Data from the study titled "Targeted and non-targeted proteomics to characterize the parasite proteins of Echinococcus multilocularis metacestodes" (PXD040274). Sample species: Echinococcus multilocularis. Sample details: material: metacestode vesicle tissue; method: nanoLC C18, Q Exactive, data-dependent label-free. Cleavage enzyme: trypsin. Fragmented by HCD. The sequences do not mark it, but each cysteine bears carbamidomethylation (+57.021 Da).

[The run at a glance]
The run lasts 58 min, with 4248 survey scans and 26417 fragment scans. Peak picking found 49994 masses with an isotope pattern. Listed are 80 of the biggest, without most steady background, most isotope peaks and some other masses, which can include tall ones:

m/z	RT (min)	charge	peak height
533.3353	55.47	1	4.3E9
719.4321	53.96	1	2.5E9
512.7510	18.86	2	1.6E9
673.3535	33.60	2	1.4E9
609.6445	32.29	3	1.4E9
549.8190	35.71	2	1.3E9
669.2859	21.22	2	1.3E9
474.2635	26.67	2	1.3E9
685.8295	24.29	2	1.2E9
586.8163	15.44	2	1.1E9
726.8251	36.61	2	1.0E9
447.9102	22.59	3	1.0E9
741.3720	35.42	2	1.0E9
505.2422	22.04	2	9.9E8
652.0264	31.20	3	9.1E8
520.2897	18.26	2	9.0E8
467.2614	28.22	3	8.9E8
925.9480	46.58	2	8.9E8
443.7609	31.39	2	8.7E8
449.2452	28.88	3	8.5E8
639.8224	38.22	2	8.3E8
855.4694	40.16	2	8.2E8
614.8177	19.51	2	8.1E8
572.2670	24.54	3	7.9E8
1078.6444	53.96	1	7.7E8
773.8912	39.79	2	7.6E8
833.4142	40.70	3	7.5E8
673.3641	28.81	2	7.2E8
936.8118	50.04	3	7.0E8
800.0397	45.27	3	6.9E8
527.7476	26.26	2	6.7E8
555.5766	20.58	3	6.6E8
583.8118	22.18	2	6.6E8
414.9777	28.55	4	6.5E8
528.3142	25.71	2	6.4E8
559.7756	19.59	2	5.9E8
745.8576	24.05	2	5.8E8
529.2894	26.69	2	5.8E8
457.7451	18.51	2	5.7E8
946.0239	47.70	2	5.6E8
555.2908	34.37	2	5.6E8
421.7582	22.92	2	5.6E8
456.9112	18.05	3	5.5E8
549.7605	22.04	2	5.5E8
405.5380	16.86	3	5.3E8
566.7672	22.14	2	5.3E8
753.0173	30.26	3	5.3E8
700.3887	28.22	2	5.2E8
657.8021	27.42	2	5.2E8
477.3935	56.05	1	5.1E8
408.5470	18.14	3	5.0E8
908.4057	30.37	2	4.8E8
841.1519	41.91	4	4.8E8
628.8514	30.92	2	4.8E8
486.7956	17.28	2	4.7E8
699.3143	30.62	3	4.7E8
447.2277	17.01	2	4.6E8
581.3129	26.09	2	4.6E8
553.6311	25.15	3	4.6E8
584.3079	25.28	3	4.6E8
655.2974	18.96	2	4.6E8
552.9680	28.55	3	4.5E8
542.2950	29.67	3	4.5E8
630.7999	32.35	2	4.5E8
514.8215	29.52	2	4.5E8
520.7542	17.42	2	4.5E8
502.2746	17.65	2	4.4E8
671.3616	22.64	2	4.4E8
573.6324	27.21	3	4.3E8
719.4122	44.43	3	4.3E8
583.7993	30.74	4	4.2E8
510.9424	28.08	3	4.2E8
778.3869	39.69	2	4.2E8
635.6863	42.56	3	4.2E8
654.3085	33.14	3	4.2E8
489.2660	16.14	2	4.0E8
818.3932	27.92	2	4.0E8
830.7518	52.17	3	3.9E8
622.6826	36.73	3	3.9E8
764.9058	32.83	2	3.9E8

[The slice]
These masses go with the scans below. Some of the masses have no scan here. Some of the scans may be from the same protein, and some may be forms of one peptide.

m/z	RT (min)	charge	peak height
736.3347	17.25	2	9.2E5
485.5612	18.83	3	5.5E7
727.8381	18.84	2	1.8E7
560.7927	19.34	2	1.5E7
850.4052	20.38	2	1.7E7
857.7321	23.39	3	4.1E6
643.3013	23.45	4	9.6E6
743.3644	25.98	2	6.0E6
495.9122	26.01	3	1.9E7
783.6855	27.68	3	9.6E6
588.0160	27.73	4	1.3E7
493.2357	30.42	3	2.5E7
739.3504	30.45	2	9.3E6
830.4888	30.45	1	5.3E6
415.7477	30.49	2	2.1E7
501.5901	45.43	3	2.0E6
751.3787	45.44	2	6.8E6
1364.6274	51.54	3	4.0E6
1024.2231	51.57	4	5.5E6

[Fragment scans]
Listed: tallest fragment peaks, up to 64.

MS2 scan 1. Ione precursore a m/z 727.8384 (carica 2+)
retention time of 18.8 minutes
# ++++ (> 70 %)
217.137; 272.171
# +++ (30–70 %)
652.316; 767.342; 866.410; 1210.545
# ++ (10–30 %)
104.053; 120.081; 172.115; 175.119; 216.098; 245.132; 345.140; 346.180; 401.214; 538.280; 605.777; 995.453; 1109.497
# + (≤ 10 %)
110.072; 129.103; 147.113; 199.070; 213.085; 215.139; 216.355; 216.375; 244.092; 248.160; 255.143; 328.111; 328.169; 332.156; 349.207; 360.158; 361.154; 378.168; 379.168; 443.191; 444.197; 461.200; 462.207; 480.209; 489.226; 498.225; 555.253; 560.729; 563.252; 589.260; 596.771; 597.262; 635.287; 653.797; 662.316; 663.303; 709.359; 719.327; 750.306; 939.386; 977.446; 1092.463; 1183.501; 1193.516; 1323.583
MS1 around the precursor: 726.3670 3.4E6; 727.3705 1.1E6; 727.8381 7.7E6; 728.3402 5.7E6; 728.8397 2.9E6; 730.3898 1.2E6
Matches:
* MLTNEVDNHEPR: 99%
From: Spectrin beta chain (EmuJ_000849000, A0A068YF82)
Identified fragments: y2 (272.171) | a2 (217.137) | y5 (652.316) | y6 (767.342) | y10 (1210.545) | y7 (866.410) | b2 (245.132) | y9 (1109.497) | y10^2+ (605.777) | y8 (995.453) | M immonium (104.053) | internal TN (216.098) | y1 (175.119) | internal TNE (345.140) | y3 (401.214) | b3 (346.180) | y9^2+ (555.253) | y10-NH3^2+ (597.262) | internal NE (244.092) | y11^2+ (662.316) | y10-H2O^2+ (596.771) | y10-NH3 (1193.516) | b5 (589.260) | p-NH3^2+ (719.327) | y8-H2O^2+ (489.226) | y8-H2O (977.446) | y5-NH3 (635.287) | b3-H2O (328.169) | H immonium (110.072) | y9-NH3 (1092.463) | internal LT (215.139) | b10 (1183.501) | b4-NH3 (443.191) | y2-NH3 (255.143)

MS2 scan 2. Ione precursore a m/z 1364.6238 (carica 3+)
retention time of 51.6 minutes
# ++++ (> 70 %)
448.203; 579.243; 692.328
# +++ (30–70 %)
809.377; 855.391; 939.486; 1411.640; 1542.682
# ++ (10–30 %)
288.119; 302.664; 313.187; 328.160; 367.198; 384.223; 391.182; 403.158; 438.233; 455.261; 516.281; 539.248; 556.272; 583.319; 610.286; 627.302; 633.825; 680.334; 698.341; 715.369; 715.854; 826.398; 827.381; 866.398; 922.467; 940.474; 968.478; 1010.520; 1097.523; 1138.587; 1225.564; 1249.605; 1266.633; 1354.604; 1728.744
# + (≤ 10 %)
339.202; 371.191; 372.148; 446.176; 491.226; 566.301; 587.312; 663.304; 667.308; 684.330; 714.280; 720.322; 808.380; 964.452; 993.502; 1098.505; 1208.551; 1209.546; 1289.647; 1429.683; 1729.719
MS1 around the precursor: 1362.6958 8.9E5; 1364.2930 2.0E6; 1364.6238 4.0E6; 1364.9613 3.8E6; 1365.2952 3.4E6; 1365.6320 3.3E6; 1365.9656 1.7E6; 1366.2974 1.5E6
Matches:
* QAALAQNEIAQQYLFDASEAEAWMGEQELYLMGDEK at M+1: 98%
From: Spectrin beta chain (EmuJ_000849000, A0A068YF82)
Identified fragments: y4 (448.203) | y5 (579.243) | y6 (692.328) | y7 (855.391) | y12 (1411.640) | b8-NH3 (809.377) | b9 (939.486) | y13 (1542.682) | y8 (968.478) | b9-NH3 (922.467) | b5 (455.261) | b8 (826.398) | b5-NH3 (438.233) | y9 (1097.523) | b10 (1010.520) | internal ASE (288.119) | y10 (1225.564) | b4-NH3 (367.198) | internal YLFD (539.248) | b11 (1138.587) | y14 (1728.744) | b12 (1266.633) | y3 (391.182) | b6 (583.319) | b7-NH3 (680.334) | b4 (384.223) | internal AQQ (328.160) | y11 (1354.604) | b12-NH3 (1249.605) | internal LAQ (313.187) | internal QNE (372.148) | y10-NH3 isotope (1209.546) | b10-NH3 (993.502) | internal QEL (371.191) | y10-NH3 (1208.551) | internal AQQY (491.226)

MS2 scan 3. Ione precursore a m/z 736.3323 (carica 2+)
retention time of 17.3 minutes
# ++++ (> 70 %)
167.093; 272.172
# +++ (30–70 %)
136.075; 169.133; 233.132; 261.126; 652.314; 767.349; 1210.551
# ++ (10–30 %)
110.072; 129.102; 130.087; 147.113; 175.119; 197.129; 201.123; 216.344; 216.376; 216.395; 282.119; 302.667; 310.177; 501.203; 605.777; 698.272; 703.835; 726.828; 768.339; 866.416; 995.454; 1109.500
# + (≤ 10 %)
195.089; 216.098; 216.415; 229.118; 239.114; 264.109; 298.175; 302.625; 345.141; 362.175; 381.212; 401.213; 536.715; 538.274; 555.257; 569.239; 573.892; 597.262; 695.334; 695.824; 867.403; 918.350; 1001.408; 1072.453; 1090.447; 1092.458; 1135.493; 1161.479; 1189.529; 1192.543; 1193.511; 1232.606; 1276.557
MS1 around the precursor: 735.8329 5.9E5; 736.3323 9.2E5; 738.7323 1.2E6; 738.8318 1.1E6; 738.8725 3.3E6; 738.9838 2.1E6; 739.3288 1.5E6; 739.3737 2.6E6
Matches:
* M[Oxidation]LTNEVDNHEPR at M+1: 90%
From: Spectrin beta chain (EmuJ_000849000, A0A068YF82)
Identified fragments: y2 (272.172) | a2 (233.132) | b2 (261.126) | y5 (652.314) | y10 (1210.551) | y6 (767.349) | y9 (1109.500) | y7 (866.416) | y1 (175.119) | b2-CH4SO (197.129) | y8 (995.454) | H immonium (110.072) | p-CH4SO^2+ (703.835) | p-H2O^2+ (726.828) | internal EV-CO (201.123) | y10^2+ (605.777) | y10-NH3 (1193.511) | y4 (538.274) | y3 (401.213) | b3 (362.175) | internal TN (216.098) | y10-H2O (1192.543) | internal EV (229.118) | internal TNE (345.141) | y9-NH3 (1092.458) | b3-CH4SO (298.175) | y9^2+ (555.257) | y10-NH3^2+ (597.262)

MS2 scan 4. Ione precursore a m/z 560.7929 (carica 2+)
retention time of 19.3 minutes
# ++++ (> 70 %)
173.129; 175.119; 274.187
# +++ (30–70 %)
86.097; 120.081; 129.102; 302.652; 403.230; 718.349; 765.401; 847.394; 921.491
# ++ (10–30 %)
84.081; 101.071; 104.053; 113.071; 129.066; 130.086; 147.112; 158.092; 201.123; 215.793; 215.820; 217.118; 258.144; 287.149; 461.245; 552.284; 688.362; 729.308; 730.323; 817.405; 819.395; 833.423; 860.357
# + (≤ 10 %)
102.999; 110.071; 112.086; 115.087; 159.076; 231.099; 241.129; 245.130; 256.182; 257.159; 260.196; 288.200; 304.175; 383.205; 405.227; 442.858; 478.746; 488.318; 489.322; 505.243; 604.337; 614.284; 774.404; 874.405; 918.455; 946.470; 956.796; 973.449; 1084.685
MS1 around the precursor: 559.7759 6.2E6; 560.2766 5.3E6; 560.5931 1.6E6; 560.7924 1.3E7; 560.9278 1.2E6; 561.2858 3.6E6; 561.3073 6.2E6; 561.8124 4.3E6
Matches:
* FREGIDEVR: 99%
From: Spectrin beta chain (EmuJ_000849000, A0A068YF82)
Identified fragments: y2 (274.187) | y1 (175.119) | b6 (718.349) | b7 (847.394) | L/I immonium (86.097) | F immonium (120.081) | y3 (403.230) | b2-NH3 (287.149) | y7 (817.405) | y1-NH3 (158.092) | y6 (688.362) | a7 (819.395) | y2-NH3 (257.159) | b2 (304.175) | b8 (946.470) | a3 (405.227) | y8-NH3^2+ (478.746) | R-NH3 immonium (112.086)

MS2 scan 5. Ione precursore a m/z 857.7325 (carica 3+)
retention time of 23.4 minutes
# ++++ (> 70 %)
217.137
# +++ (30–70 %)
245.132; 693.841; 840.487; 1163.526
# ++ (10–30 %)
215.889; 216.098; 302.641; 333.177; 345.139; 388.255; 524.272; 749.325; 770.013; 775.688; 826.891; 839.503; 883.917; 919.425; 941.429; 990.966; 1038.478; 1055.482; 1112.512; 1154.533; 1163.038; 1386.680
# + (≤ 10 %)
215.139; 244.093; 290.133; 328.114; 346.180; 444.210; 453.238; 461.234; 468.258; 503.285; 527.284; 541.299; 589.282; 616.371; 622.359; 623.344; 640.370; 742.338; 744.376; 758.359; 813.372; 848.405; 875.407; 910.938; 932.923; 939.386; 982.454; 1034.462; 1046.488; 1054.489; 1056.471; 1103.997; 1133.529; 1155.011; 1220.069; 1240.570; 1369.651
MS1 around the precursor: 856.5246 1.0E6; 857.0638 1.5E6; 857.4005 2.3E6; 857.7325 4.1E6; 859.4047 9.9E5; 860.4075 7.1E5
Matches:
* MLTNEVDNHEPRVDAVCQQGEK at M+2: 99%
From: Spectrin beta chain (EmuJ_000849000, A0A068YF82)
Identified fragments: a2 (217.137) | y12^2+ (693.841) | b2 (245.132) | y16^2+ (941.429) | y20^2+ (1163.038) | y15^2+ (883.917) | b17^2+ (990.966) | y8 (919.425) | y18^2+ (1055.482) | y3 (333.177) | y12 (1386.680) | y6 (749.325) | y20^3+ (775.688) | y20-NH3^2+ (1154.533) | internal TNE (345.139) | y19^2+ (1112.512) | internal TN (216.098) | y14^2+ (826.891) | y4-NH3 (444.210) | y13^2+ (758.359) | b17-NH3^2+ (982.454) | y4 (461.234) | y19-NH3^2+ (1103.997) | y7 (848.405) | b3 (346.180) | y16-NH3^2+ (932.923) | internal NE (244.093) | y15-NH3^2+ (875.407) | y18-H2O^2+ (1046.488) | y10 (1133.529) | y9 (1034.462) | b16^2+ (910.938) | internal PRVD (468.258) | y12-NH3 (1369.651) | internal LT (215.139)

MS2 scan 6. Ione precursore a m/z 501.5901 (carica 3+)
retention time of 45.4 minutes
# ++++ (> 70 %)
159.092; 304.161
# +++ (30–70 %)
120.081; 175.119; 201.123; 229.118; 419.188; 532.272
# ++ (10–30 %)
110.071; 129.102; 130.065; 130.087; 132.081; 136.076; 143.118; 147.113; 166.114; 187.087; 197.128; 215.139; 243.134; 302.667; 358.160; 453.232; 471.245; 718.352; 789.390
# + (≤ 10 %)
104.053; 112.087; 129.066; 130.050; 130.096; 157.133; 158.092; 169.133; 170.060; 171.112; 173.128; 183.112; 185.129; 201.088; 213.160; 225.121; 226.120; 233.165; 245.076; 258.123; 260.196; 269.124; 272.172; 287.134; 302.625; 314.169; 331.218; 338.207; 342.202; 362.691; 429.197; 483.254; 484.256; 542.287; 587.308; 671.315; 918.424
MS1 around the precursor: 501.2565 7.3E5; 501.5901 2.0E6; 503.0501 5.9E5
Matches:
* EILDLEAWIDER at M+1: 99%
From: Spectrin beta chain (EmuJ_000849000, A0A068YF82)
Identified fragments: y2 (304.161) | W immonium (159.092) | y1 (175.119) | y3 (419.188) | y4 (532.272) | internal LD-CO (201.123) | internal LD (229.118) | a2 (215.139) | y5 (718.352) | b2 (243.134) | y6 (789.390) | internal DLE (358.160) | b4-H2O (453.232) | b4 (471.245) | y1-NH3 (158.092) | y4-NH3^2+ (258.123) | R-NH3 immonium (112.087) | y7 (918.424) | b3-H2O (338.207) | internal ILD (342.202) | internal LEA (314.169) | internal DLEA (429.197) | b2-H2O (225.121) | internal DE (245.076) | y2-NH3 (287.134) | internal EA (201.088)

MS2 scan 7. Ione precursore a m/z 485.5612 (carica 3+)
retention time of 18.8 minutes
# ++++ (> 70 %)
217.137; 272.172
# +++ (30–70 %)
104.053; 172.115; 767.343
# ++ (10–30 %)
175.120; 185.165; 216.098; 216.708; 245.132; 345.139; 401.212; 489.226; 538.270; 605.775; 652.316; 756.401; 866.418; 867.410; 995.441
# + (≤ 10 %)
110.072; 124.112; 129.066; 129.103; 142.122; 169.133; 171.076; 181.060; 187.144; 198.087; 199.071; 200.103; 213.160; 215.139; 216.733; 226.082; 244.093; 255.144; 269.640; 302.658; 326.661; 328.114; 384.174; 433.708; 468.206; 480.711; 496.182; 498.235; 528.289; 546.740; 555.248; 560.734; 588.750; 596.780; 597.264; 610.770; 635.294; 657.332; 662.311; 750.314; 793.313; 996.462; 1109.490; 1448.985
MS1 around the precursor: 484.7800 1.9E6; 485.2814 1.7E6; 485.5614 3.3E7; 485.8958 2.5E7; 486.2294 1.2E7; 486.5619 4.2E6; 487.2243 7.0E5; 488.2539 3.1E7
Same neutral mass as scan 1, in a different charge state and at about the same time. Shared peaks include that scan's y5, y6, y7, y8, y9, y9^2+, y10^2+ and y11^2+.
Matches:
* MLTNEVDNHEPR: 99%
From: Spectrin beta chain (EmuJ_000849000, A0A068YF82)
Identified fragments: a2 (217.137) | y2 (272.172) | M immonium (104.053) | y6 (767.343) | y5 (652.316) | internal TN (216.098) | y7 (866.418) | internal TNE (345.139) | y10^2+ (605.775) | y8 (995.441) | b2 (245.132) | y3 (401.212) | y1 (175.120) | y4 (538.270) | y8-H2O^2+ (489.226) | y9^2+ (555.248) | internal NE (244.093) | H immonium (110.072) | y9 (1109.490) | y6^2+ (384.174) | y7^2+ (433.708) | y5^2+ (326.661) | y6-NH3 (750.314) | internal LT-CO (187.144) | internal LT (215.139) | y8^2+ (498.235) | y2-NH3 (255.144) | internal TN-H2O (198.087) | y4^2+ (269.640) | y9-NH3^2+ (546.740) | internal NE-H2O (226.082) | y10-H2O^2+ (596.780) | y10-NH3^2+ (597.264) | y5-NH3 (635.294) | y11^2+ (662.311)

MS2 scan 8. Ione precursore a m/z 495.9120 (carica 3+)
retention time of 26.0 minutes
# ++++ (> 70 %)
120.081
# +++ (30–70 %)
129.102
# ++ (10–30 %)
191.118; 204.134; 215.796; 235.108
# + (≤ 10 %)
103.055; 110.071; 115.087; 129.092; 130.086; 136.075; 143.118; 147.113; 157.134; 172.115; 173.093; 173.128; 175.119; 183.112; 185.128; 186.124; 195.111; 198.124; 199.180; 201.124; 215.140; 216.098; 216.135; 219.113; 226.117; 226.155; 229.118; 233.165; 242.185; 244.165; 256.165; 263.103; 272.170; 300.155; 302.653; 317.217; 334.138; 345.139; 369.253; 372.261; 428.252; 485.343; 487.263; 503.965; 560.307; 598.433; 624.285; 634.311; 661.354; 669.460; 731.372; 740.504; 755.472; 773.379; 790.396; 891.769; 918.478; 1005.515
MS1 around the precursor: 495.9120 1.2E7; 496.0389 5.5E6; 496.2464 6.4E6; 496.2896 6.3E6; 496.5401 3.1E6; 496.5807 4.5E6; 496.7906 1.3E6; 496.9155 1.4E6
Matches:
* FADFSKETNELGK: 99%
From: Spectrin beta chain (EmuJ_000849000, A0A068YF82)
Identified fragments: F immonium (120.081) | y1-H2O (129.102) | a2 (191.118) | y2 (204.134) | internal FS (235.108) | y1 (147.113) | y7 (790.396) | y3 (317.217) | y1-NH3 (130.086) | b2 (219.113) | internal SK (216.135) | y9 (1005.515) | y2-H2O (186.124) | y6 (661.354) | internal DF (263.103) | b3 (334.138) | internal TN (216.098) | internal ETN (345.139) | y5 (560.307) | y8 (918.478) | y7-NH3 (773.379) | internal SK-H2O (198.124) | internal ELG (300.155) | y4-H2O (428.252) | y11^2+ (634.311)

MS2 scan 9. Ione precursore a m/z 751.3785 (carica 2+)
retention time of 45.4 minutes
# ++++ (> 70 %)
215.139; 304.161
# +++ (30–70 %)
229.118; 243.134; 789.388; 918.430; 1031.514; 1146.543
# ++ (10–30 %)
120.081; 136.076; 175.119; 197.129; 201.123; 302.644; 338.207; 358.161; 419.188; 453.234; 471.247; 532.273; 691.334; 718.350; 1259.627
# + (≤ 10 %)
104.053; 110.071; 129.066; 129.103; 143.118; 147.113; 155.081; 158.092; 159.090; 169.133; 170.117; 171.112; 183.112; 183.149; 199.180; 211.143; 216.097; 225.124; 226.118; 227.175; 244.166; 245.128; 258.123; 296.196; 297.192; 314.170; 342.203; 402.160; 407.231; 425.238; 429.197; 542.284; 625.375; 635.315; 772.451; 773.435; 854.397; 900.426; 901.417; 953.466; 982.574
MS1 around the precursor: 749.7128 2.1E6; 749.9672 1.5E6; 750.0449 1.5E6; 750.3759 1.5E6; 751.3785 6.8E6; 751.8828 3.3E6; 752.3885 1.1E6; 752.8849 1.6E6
Matches:
* EILDLEAWIDER: 99%
From: Spectrin beta chain (EmuJ_000849000, A0A068YF82)
Identified fragments: a2 (215.139) | y2 (304.161) | y6 (789.388) | b2 (243.134) | y7 (918.430) | y9 (1146.543) | y8 (1031.514) | internal LD (229.118) | y1 (175.119) | y10 (1259.627) | y5 (718.350) | b4-H2O (453.234) | internal LD-CO (201.123) | y3 (419.188) | y4 (532.273) | b3-H2O (338.207) | internal DLE (358.161) | b4 (471.247) | b2-H2O (225.124) | internal ILD (342.203) | W immonium (159.090) | y7-H2O (900.426) | internal DLEA (429.197) | internal IL-CO (199.180) | y3-NH3 (402.160) | internal IL (227.175) | internal AW (258.123) | y1-NH3 (158.092) | internal LEA (314.170)

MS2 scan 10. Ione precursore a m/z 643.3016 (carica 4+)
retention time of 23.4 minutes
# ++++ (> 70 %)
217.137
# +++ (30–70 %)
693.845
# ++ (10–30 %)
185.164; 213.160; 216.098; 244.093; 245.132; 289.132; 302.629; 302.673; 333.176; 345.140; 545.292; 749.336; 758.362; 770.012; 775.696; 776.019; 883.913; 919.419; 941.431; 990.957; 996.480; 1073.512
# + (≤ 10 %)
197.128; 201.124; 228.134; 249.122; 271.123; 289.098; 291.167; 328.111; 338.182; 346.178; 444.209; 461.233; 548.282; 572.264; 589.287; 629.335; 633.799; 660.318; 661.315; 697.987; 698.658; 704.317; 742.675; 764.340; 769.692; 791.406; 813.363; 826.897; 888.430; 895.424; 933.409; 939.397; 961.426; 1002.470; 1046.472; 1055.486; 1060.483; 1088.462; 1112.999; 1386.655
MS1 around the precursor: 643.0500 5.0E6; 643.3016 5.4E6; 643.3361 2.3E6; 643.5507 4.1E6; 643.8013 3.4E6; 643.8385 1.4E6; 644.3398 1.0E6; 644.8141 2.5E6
Matches:
* MLTNEVDNHEPRVDAVCQQGEK at M+1: 95%
From: Spectrin beta chain (EmuJ_000849000, A0A068YF82)
Identified fragments: a2 (217.137) | y12^2+ (693.845) | y16^2+ (941.431) | internal TN (216.098) | y20^3+ (775.696) | y6 (749.336) | b17^2+ (990.957) | b2 (245.132) | internal TNE (345.140) | y13^2+ (758.362) | y8 (919.419) | y3 (333.176) | y15^2+ (883.913) | internal NE (244.093) | y14^2+ (826.897) | y4-NH3 (444.209) | y18^2+ (1055.486) | y12 (1386.655) | b3 (346.178) | y5-NH3 (572.264) | b18-NH3^2+ (1046.472) | internal CQ (289.098) | y5 (589.287) | y4 (461.233)

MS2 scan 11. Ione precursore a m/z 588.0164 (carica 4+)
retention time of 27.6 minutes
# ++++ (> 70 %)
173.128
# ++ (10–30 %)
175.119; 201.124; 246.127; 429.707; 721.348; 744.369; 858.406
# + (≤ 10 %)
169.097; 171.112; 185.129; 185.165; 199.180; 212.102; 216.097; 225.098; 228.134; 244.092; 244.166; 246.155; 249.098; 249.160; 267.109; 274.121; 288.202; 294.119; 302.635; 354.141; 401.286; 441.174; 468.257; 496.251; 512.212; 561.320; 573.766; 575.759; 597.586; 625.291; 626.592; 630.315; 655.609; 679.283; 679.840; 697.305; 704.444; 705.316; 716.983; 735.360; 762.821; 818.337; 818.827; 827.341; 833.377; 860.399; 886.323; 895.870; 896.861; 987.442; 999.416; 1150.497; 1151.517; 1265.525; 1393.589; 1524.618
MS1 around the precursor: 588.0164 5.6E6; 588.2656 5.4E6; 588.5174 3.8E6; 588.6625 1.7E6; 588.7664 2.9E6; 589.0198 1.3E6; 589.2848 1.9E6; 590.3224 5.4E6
Matches:
* TVIASSHEMGADYEHCCLLR: 99%
From: Spectrin beta chain (EmuJ_000849000, A0A068YF82)
Identified fragments: a2 (173.128) | b2 (201.124) | y5 (721.348) | y6 (858.406) | y1 (175.119) | internal CL-CO (246.127) | y6^2+ (429.707) | y12^2+ (762.821) | y4 (561.320) | y17^3+ (679.283) | y14^3+ (597.586) | y11^2+ (697.305) | y7 (987.442) | y8^2+ (575.759) | internal IA (185.129) | internal HE (267.109) | y16^3+ (655.609) | y13^2+ (827.341) | internal SH (225.098) | y13-H2O^2+ (818.337) | y18^3+ (716.983) | y11 (1393.589) | internal SSHE (441.174) | y8 (1150.497) | y2 (288.202) | y13-NH3^2+ (818.827) | internal SHE (354.141) | y9 (1265.525) | internal CL (274.121) | y14^2+ (895.870) | internal GAD (244.092) | internal HE-H2O (249.098) | y12 (1524.618) | y15^3+ (626.592) | y3 (401.286)

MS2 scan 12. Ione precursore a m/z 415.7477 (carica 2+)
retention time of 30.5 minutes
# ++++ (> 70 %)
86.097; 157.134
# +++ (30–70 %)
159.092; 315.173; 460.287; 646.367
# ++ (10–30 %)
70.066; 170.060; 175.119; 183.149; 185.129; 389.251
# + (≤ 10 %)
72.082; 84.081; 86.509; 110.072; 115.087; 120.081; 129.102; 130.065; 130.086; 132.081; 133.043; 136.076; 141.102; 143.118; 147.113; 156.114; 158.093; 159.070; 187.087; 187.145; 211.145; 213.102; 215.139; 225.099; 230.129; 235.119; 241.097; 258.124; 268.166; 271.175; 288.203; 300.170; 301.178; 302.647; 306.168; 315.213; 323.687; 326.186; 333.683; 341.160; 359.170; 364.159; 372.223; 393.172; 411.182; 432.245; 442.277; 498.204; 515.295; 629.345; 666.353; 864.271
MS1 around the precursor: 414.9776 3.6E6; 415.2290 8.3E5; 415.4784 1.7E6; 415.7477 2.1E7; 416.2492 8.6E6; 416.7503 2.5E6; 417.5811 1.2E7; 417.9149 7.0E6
Matches:
* ALWATLR: 99%
From: Spectrin beta chain (EmuJ_000849000, A0A068YF82)
Identified fragments: L/I immonium (86.097) | a2 (157.134) | W immonium (159.092) | y4 (460.287) | y5 (646.367) | y5-NH3^2+ (315.173) | y1 (175.119) | y3 (389.251) | b2 (185.129) | y2-NH3 (271.175) | internal WA-CO (230.129) | y4-H2O (442.277) | y2 (288.203) | internal WA (258.124) | y3-NH3 (372.223) | y1-NH3 (158.093) | internal WAT (359.170) | y5-NH3 (629.345) | internal TL (215.139) | internal LW (300.170) | y5^2+ (323.687) | internal TL-CO (187.145) | internal WAT-H2O (341.160)

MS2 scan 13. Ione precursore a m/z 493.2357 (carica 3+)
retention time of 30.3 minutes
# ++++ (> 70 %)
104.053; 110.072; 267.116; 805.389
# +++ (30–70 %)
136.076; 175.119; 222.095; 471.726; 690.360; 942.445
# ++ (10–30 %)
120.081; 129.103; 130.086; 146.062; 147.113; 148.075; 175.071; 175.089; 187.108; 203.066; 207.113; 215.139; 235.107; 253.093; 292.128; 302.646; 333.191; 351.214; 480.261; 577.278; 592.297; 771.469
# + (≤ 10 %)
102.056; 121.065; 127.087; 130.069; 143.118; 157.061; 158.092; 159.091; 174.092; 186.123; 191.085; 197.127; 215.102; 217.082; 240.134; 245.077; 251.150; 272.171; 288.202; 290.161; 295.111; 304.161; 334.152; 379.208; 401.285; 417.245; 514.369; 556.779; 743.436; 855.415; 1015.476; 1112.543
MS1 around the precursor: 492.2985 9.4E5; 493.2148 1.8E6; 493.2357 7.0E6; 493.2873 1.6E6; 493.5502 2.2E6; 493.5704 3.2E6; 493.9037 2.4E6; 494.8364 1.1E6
Matches:
* MYAGLHDLCLER: 99%
From: Spectrin beta chain (EmuJ_000849000, A0A068YF82)
Identified fragments: M immonium (104.053) | a2 (267.116) | H immonium (110.072) | y6 (805.389) | Y immonium (136.076) | y1 (175.119) | y5 (690.360) | y7^2+ (471.726) | y7 (942.445) | y4 (577.278) | internal HD (253.093) | internal YAG (292.128) | internal YA-CO (207.113) | internal YA (235.107) | y10^2+ (592.297) | E immonium (102.056) | y9 (1112.543) | internal AGLH (379.208) | y3 (417.245) | b2 (295.111) | y9^2+ (556.779) | y1-NH3 (158.092) | internal LH (251.150) | y2 (304.161)

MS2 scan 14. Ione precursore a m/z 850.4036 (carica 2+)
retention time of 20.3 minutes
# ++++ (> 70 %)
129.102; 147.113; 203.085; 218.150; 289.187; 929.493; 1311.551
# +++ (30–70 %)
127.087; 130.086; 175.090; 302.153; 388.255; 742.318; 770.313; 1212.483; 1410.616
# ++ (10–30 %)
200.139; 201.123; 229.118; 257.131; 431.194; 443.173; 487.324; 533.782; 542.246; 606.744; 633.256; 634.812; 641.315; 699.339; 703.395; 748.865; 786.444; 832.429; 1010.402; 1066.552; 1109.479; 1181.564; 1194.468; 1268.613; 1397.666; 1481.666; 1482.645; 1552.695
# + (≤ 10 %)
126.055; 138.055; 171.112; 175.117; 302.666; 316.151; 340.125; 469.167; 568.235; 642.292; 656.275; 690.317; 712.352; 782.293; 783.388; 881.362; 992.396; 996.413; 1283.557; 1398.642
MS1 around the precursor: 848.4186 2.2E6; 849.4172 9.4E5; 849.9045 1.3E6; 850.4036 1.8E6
Matches:
* AMVESDHPESEVVAAK at M+1: 99%
From: Spectrin beta chain (EmuJ_000849000, A0A068YF82)
Identified fragments: y9 (929.493) | b2 (203.085) | y1 (147.113) | y3 (289.187) | y1-H2O (129.102) | y2 (218.150) | b12 (1311.551) | b11 (1212.483) | y1-NH3 (130.086) | a2 (175.090) | b7 (770.313) | a7 (742.318) | y4 (388.255) | b3 (302.153) | b13 (1410.616) | y10 (1066.552) | b14 (1481.666) | internal PESEV (542.246) | y14^2+ (748.865) | b4 (431.194) | internal VE (229.118) | y2-H2O (200.139) | internal PESEVV (641.315) | y12 (1268.613) | y12^2+ (634.812) | b11-H2O (1194.468) | b11^2+ (606.744) | y7 (703.395) | y10^2+ (533.782) | y2-NH3 (201.123) | y5 (487.324) | b6 (633.256) | b15 (1552.695) | y13 (1397.666) | b9 (996.413) | a12 (1283.557) | b12^2+ (656.275) | internal SDH (340.125) | internal VA (171.112) | internal VES (316.151) | internal ESDH (469.167)

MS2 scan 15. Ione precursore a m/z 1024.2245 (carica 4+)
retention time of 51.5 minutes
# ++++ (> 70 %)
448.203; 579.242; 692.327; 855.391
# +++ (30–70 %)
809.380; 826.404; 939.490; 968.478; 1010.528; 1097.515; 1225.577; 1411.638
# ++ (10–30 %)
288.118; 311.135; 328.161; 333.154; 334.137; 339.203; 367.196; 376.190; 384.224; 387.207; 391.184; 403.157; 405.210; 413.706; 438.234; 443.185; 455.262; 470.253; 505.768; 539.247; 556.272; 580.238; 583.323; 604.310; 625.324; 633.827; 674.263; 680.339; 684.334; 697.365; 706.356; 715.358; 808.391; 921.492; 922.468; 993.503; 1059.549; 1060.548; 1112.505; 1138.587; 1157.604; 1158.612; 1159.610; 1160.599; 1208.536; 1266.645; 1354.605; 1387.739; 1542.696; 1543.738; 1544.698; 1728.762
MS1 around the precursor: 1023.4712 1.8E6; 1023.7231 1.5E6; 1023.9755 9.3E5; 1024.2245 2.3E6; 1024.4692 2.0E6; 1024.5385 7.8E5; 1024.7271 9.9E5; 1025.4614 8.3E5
Matches:
* QAALAQNEIAQQYLFDASEAEAWMGEQELYLMGDEK at M+3: 99%
From: Spectrin beta chain (EmuJ_000849000, A0A068YF82)
Identified fragments: y4 (448.203) | y6 (692.327) | y5 (579.242) | y7 (855.391) | y12 (1411.638) | b8-NH3 (809.380) | b9 (939.490) | b8 (826.404) | y8 (968.478) | b10 (1010.528) | y9 (1097.515) | y10 (1225.577) | y13 (1542.696) | b9-NH3 (922.468) | b4-NH3 (367.196) | internal AQQ (328.161) | b5 (455.262) | b5-NH3 (438.234) | b6 (583.323) | b4 (384.224) | y3 (391.184) | b8-H2O (808.391) | b12 (1266.645) | b11 (1138.587) | internal YLFD (539.247) | b7-NH3 (680.339) | b10-NH3 (993.503) | b7 (697.365) | internal ASE (288.118) | internal AQNE (443.185) | y14 (1728.762) | y11 (1354.605)

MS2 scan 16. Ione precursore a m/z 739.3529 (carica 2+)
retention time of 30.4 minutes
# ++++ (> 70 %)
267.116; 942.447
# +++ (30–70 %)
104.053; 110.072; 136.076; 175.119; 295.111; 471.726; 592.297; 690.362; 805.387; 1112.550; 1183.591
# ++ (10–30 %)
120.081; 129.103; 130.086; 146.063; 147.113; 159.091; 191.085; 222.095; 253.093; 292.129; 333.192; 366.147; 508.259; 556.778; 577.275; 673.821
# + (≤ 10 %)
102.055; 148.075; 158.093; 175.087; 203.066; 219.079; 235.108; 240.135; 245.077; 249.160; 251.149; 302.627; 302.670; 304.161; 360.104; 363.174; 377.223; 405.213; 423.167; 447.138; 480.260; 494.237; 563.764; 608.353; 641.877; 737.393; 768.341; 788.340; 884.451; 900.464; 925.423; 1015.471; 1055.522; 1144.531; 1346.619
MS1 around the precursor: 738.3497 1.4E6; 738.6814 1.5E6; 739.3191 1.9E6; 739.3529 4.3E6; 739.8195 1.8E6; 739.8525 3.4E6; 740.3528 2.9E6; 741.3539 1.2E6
The same neutral mass as scan 13, in a different charge state and at about the same time. Recurring here: scan 13's y4, y5, y6, y7, y7^2+, y9, y9^2+ and y10^2+.
Matches:
* MYAGLHDLCLER: 99%
From: Spectrin beta chain (EmuJ_000849000, A0A068YF82)
Identified fragments: a2 (267.116) | y7 (942.447) | y6 (805.387) | M immonium (104.053) | y5 (690.362) | y7^2+ (471.726) | y10 (1183.591) | H immonium (110.072) | y1 (175.119) | Y immonium (136.076) | y10^2+ (592.297) | y9 (1112.550) | b2 (295.111) | y4 (577.275) | y9^2+ (556.778) | internal YAG (292.129) | internal HD (253.093) | b3 (366.147) | y8 (1055.522) | b4 (423.167) | b7 (788.340) | internal YA (235.108) | y2 (304.161) | y1-NH3 (158.093) | E immonium (102.055) | internal YAGL (405.213) | y7-NH3 (925.423) | internal LH (251.149)

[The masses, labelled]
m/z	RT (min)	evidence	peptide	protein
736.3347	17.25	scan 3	M[Oxidation]LTNEVDNHEPR at M+1	Spectrin beta chain (A0A068YF82)
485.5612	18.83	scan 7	MLTNEVDNHEPR	Spectrin beta chain (A0A068YF82)
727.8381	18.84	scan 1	MLTNEVDNHEPR	Spectrin beta chain (A0A068YF82)
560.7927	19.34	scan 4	FREGIDEVR	Spectrin beta chain (A0A068YF82)
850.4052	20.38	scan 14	AMVESDHPESEVVAAK at M+1	Spectrin beta chain (A0A068YF82)
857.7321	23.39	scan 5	MLTNEVDNHEPRVDAVCQQGEK at M+2	Spectrin beta chain (A0A068YF82)
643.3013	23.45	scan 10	MLTNEVDNHEPRVDAVCQQGEK at M+1	Spectrin beta chain (A0A068YF82)
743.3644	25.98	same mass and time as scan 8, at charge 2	FADFSKETNELGK	Spectrin beta chain (A0A068YF82)
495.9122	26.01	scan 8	FADFSKETNELGK	Spectrin beta chain (A0A068YF82)
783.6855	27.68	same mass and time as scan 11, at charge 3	TVIASSHEMGADYEHCCLLR	Spectrin beta chain (A0A068YF82)
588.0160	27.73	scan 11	TVIASSHEMGADYEHCCLLR	Spectrin beta chain (A0A068YF82)
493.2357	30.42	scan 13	MYAGLHDLCLER	Spectrin beta chain (A0A068YF82)
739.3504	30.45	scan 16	MYAGLHDLCLER	Spectrin beta chain (A0A068YF82)
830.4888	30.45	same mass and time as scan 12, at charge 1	ALWATLR	Spectrin beta chain (A0A068YF82)
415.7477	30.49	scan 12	ALWATLR	Spectrin beta chain (A0A068YF82)
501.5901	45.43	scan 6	EILDLEAWIDER at M+1	Spectrin beta chain (A0A068YF82)
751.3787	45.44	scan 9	EILDLEAWIDER	Spectrin beta chain (A0A068YF82)
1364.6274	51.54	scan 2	QAALAQNEIAQQYLFDASEAEAWMGEQELYLMGDEK at M+1	Spectrin beta chain (A0A068YF82)
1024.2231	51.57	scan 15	QAALAQNEIAQQYLFDASEAEAWMGEQELYLMGDEK at M+3	Spectrin beta chain (A0A068YF82)

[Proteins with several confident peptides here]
- Scans 1, 2, 3, 4, 5, 6, 7, 8, 9, 10, 11, 12, 13, 14, 15 and 16: 10 peptides of Spectrin beta chain (EmuJ_000849000, A0A068YF82). These scans cover residues 1527-1548, 1560-1575, 1582-1617, 1654-1669, 1676-1687, 1703-1734 and 1737-1749 of its 2332 residues.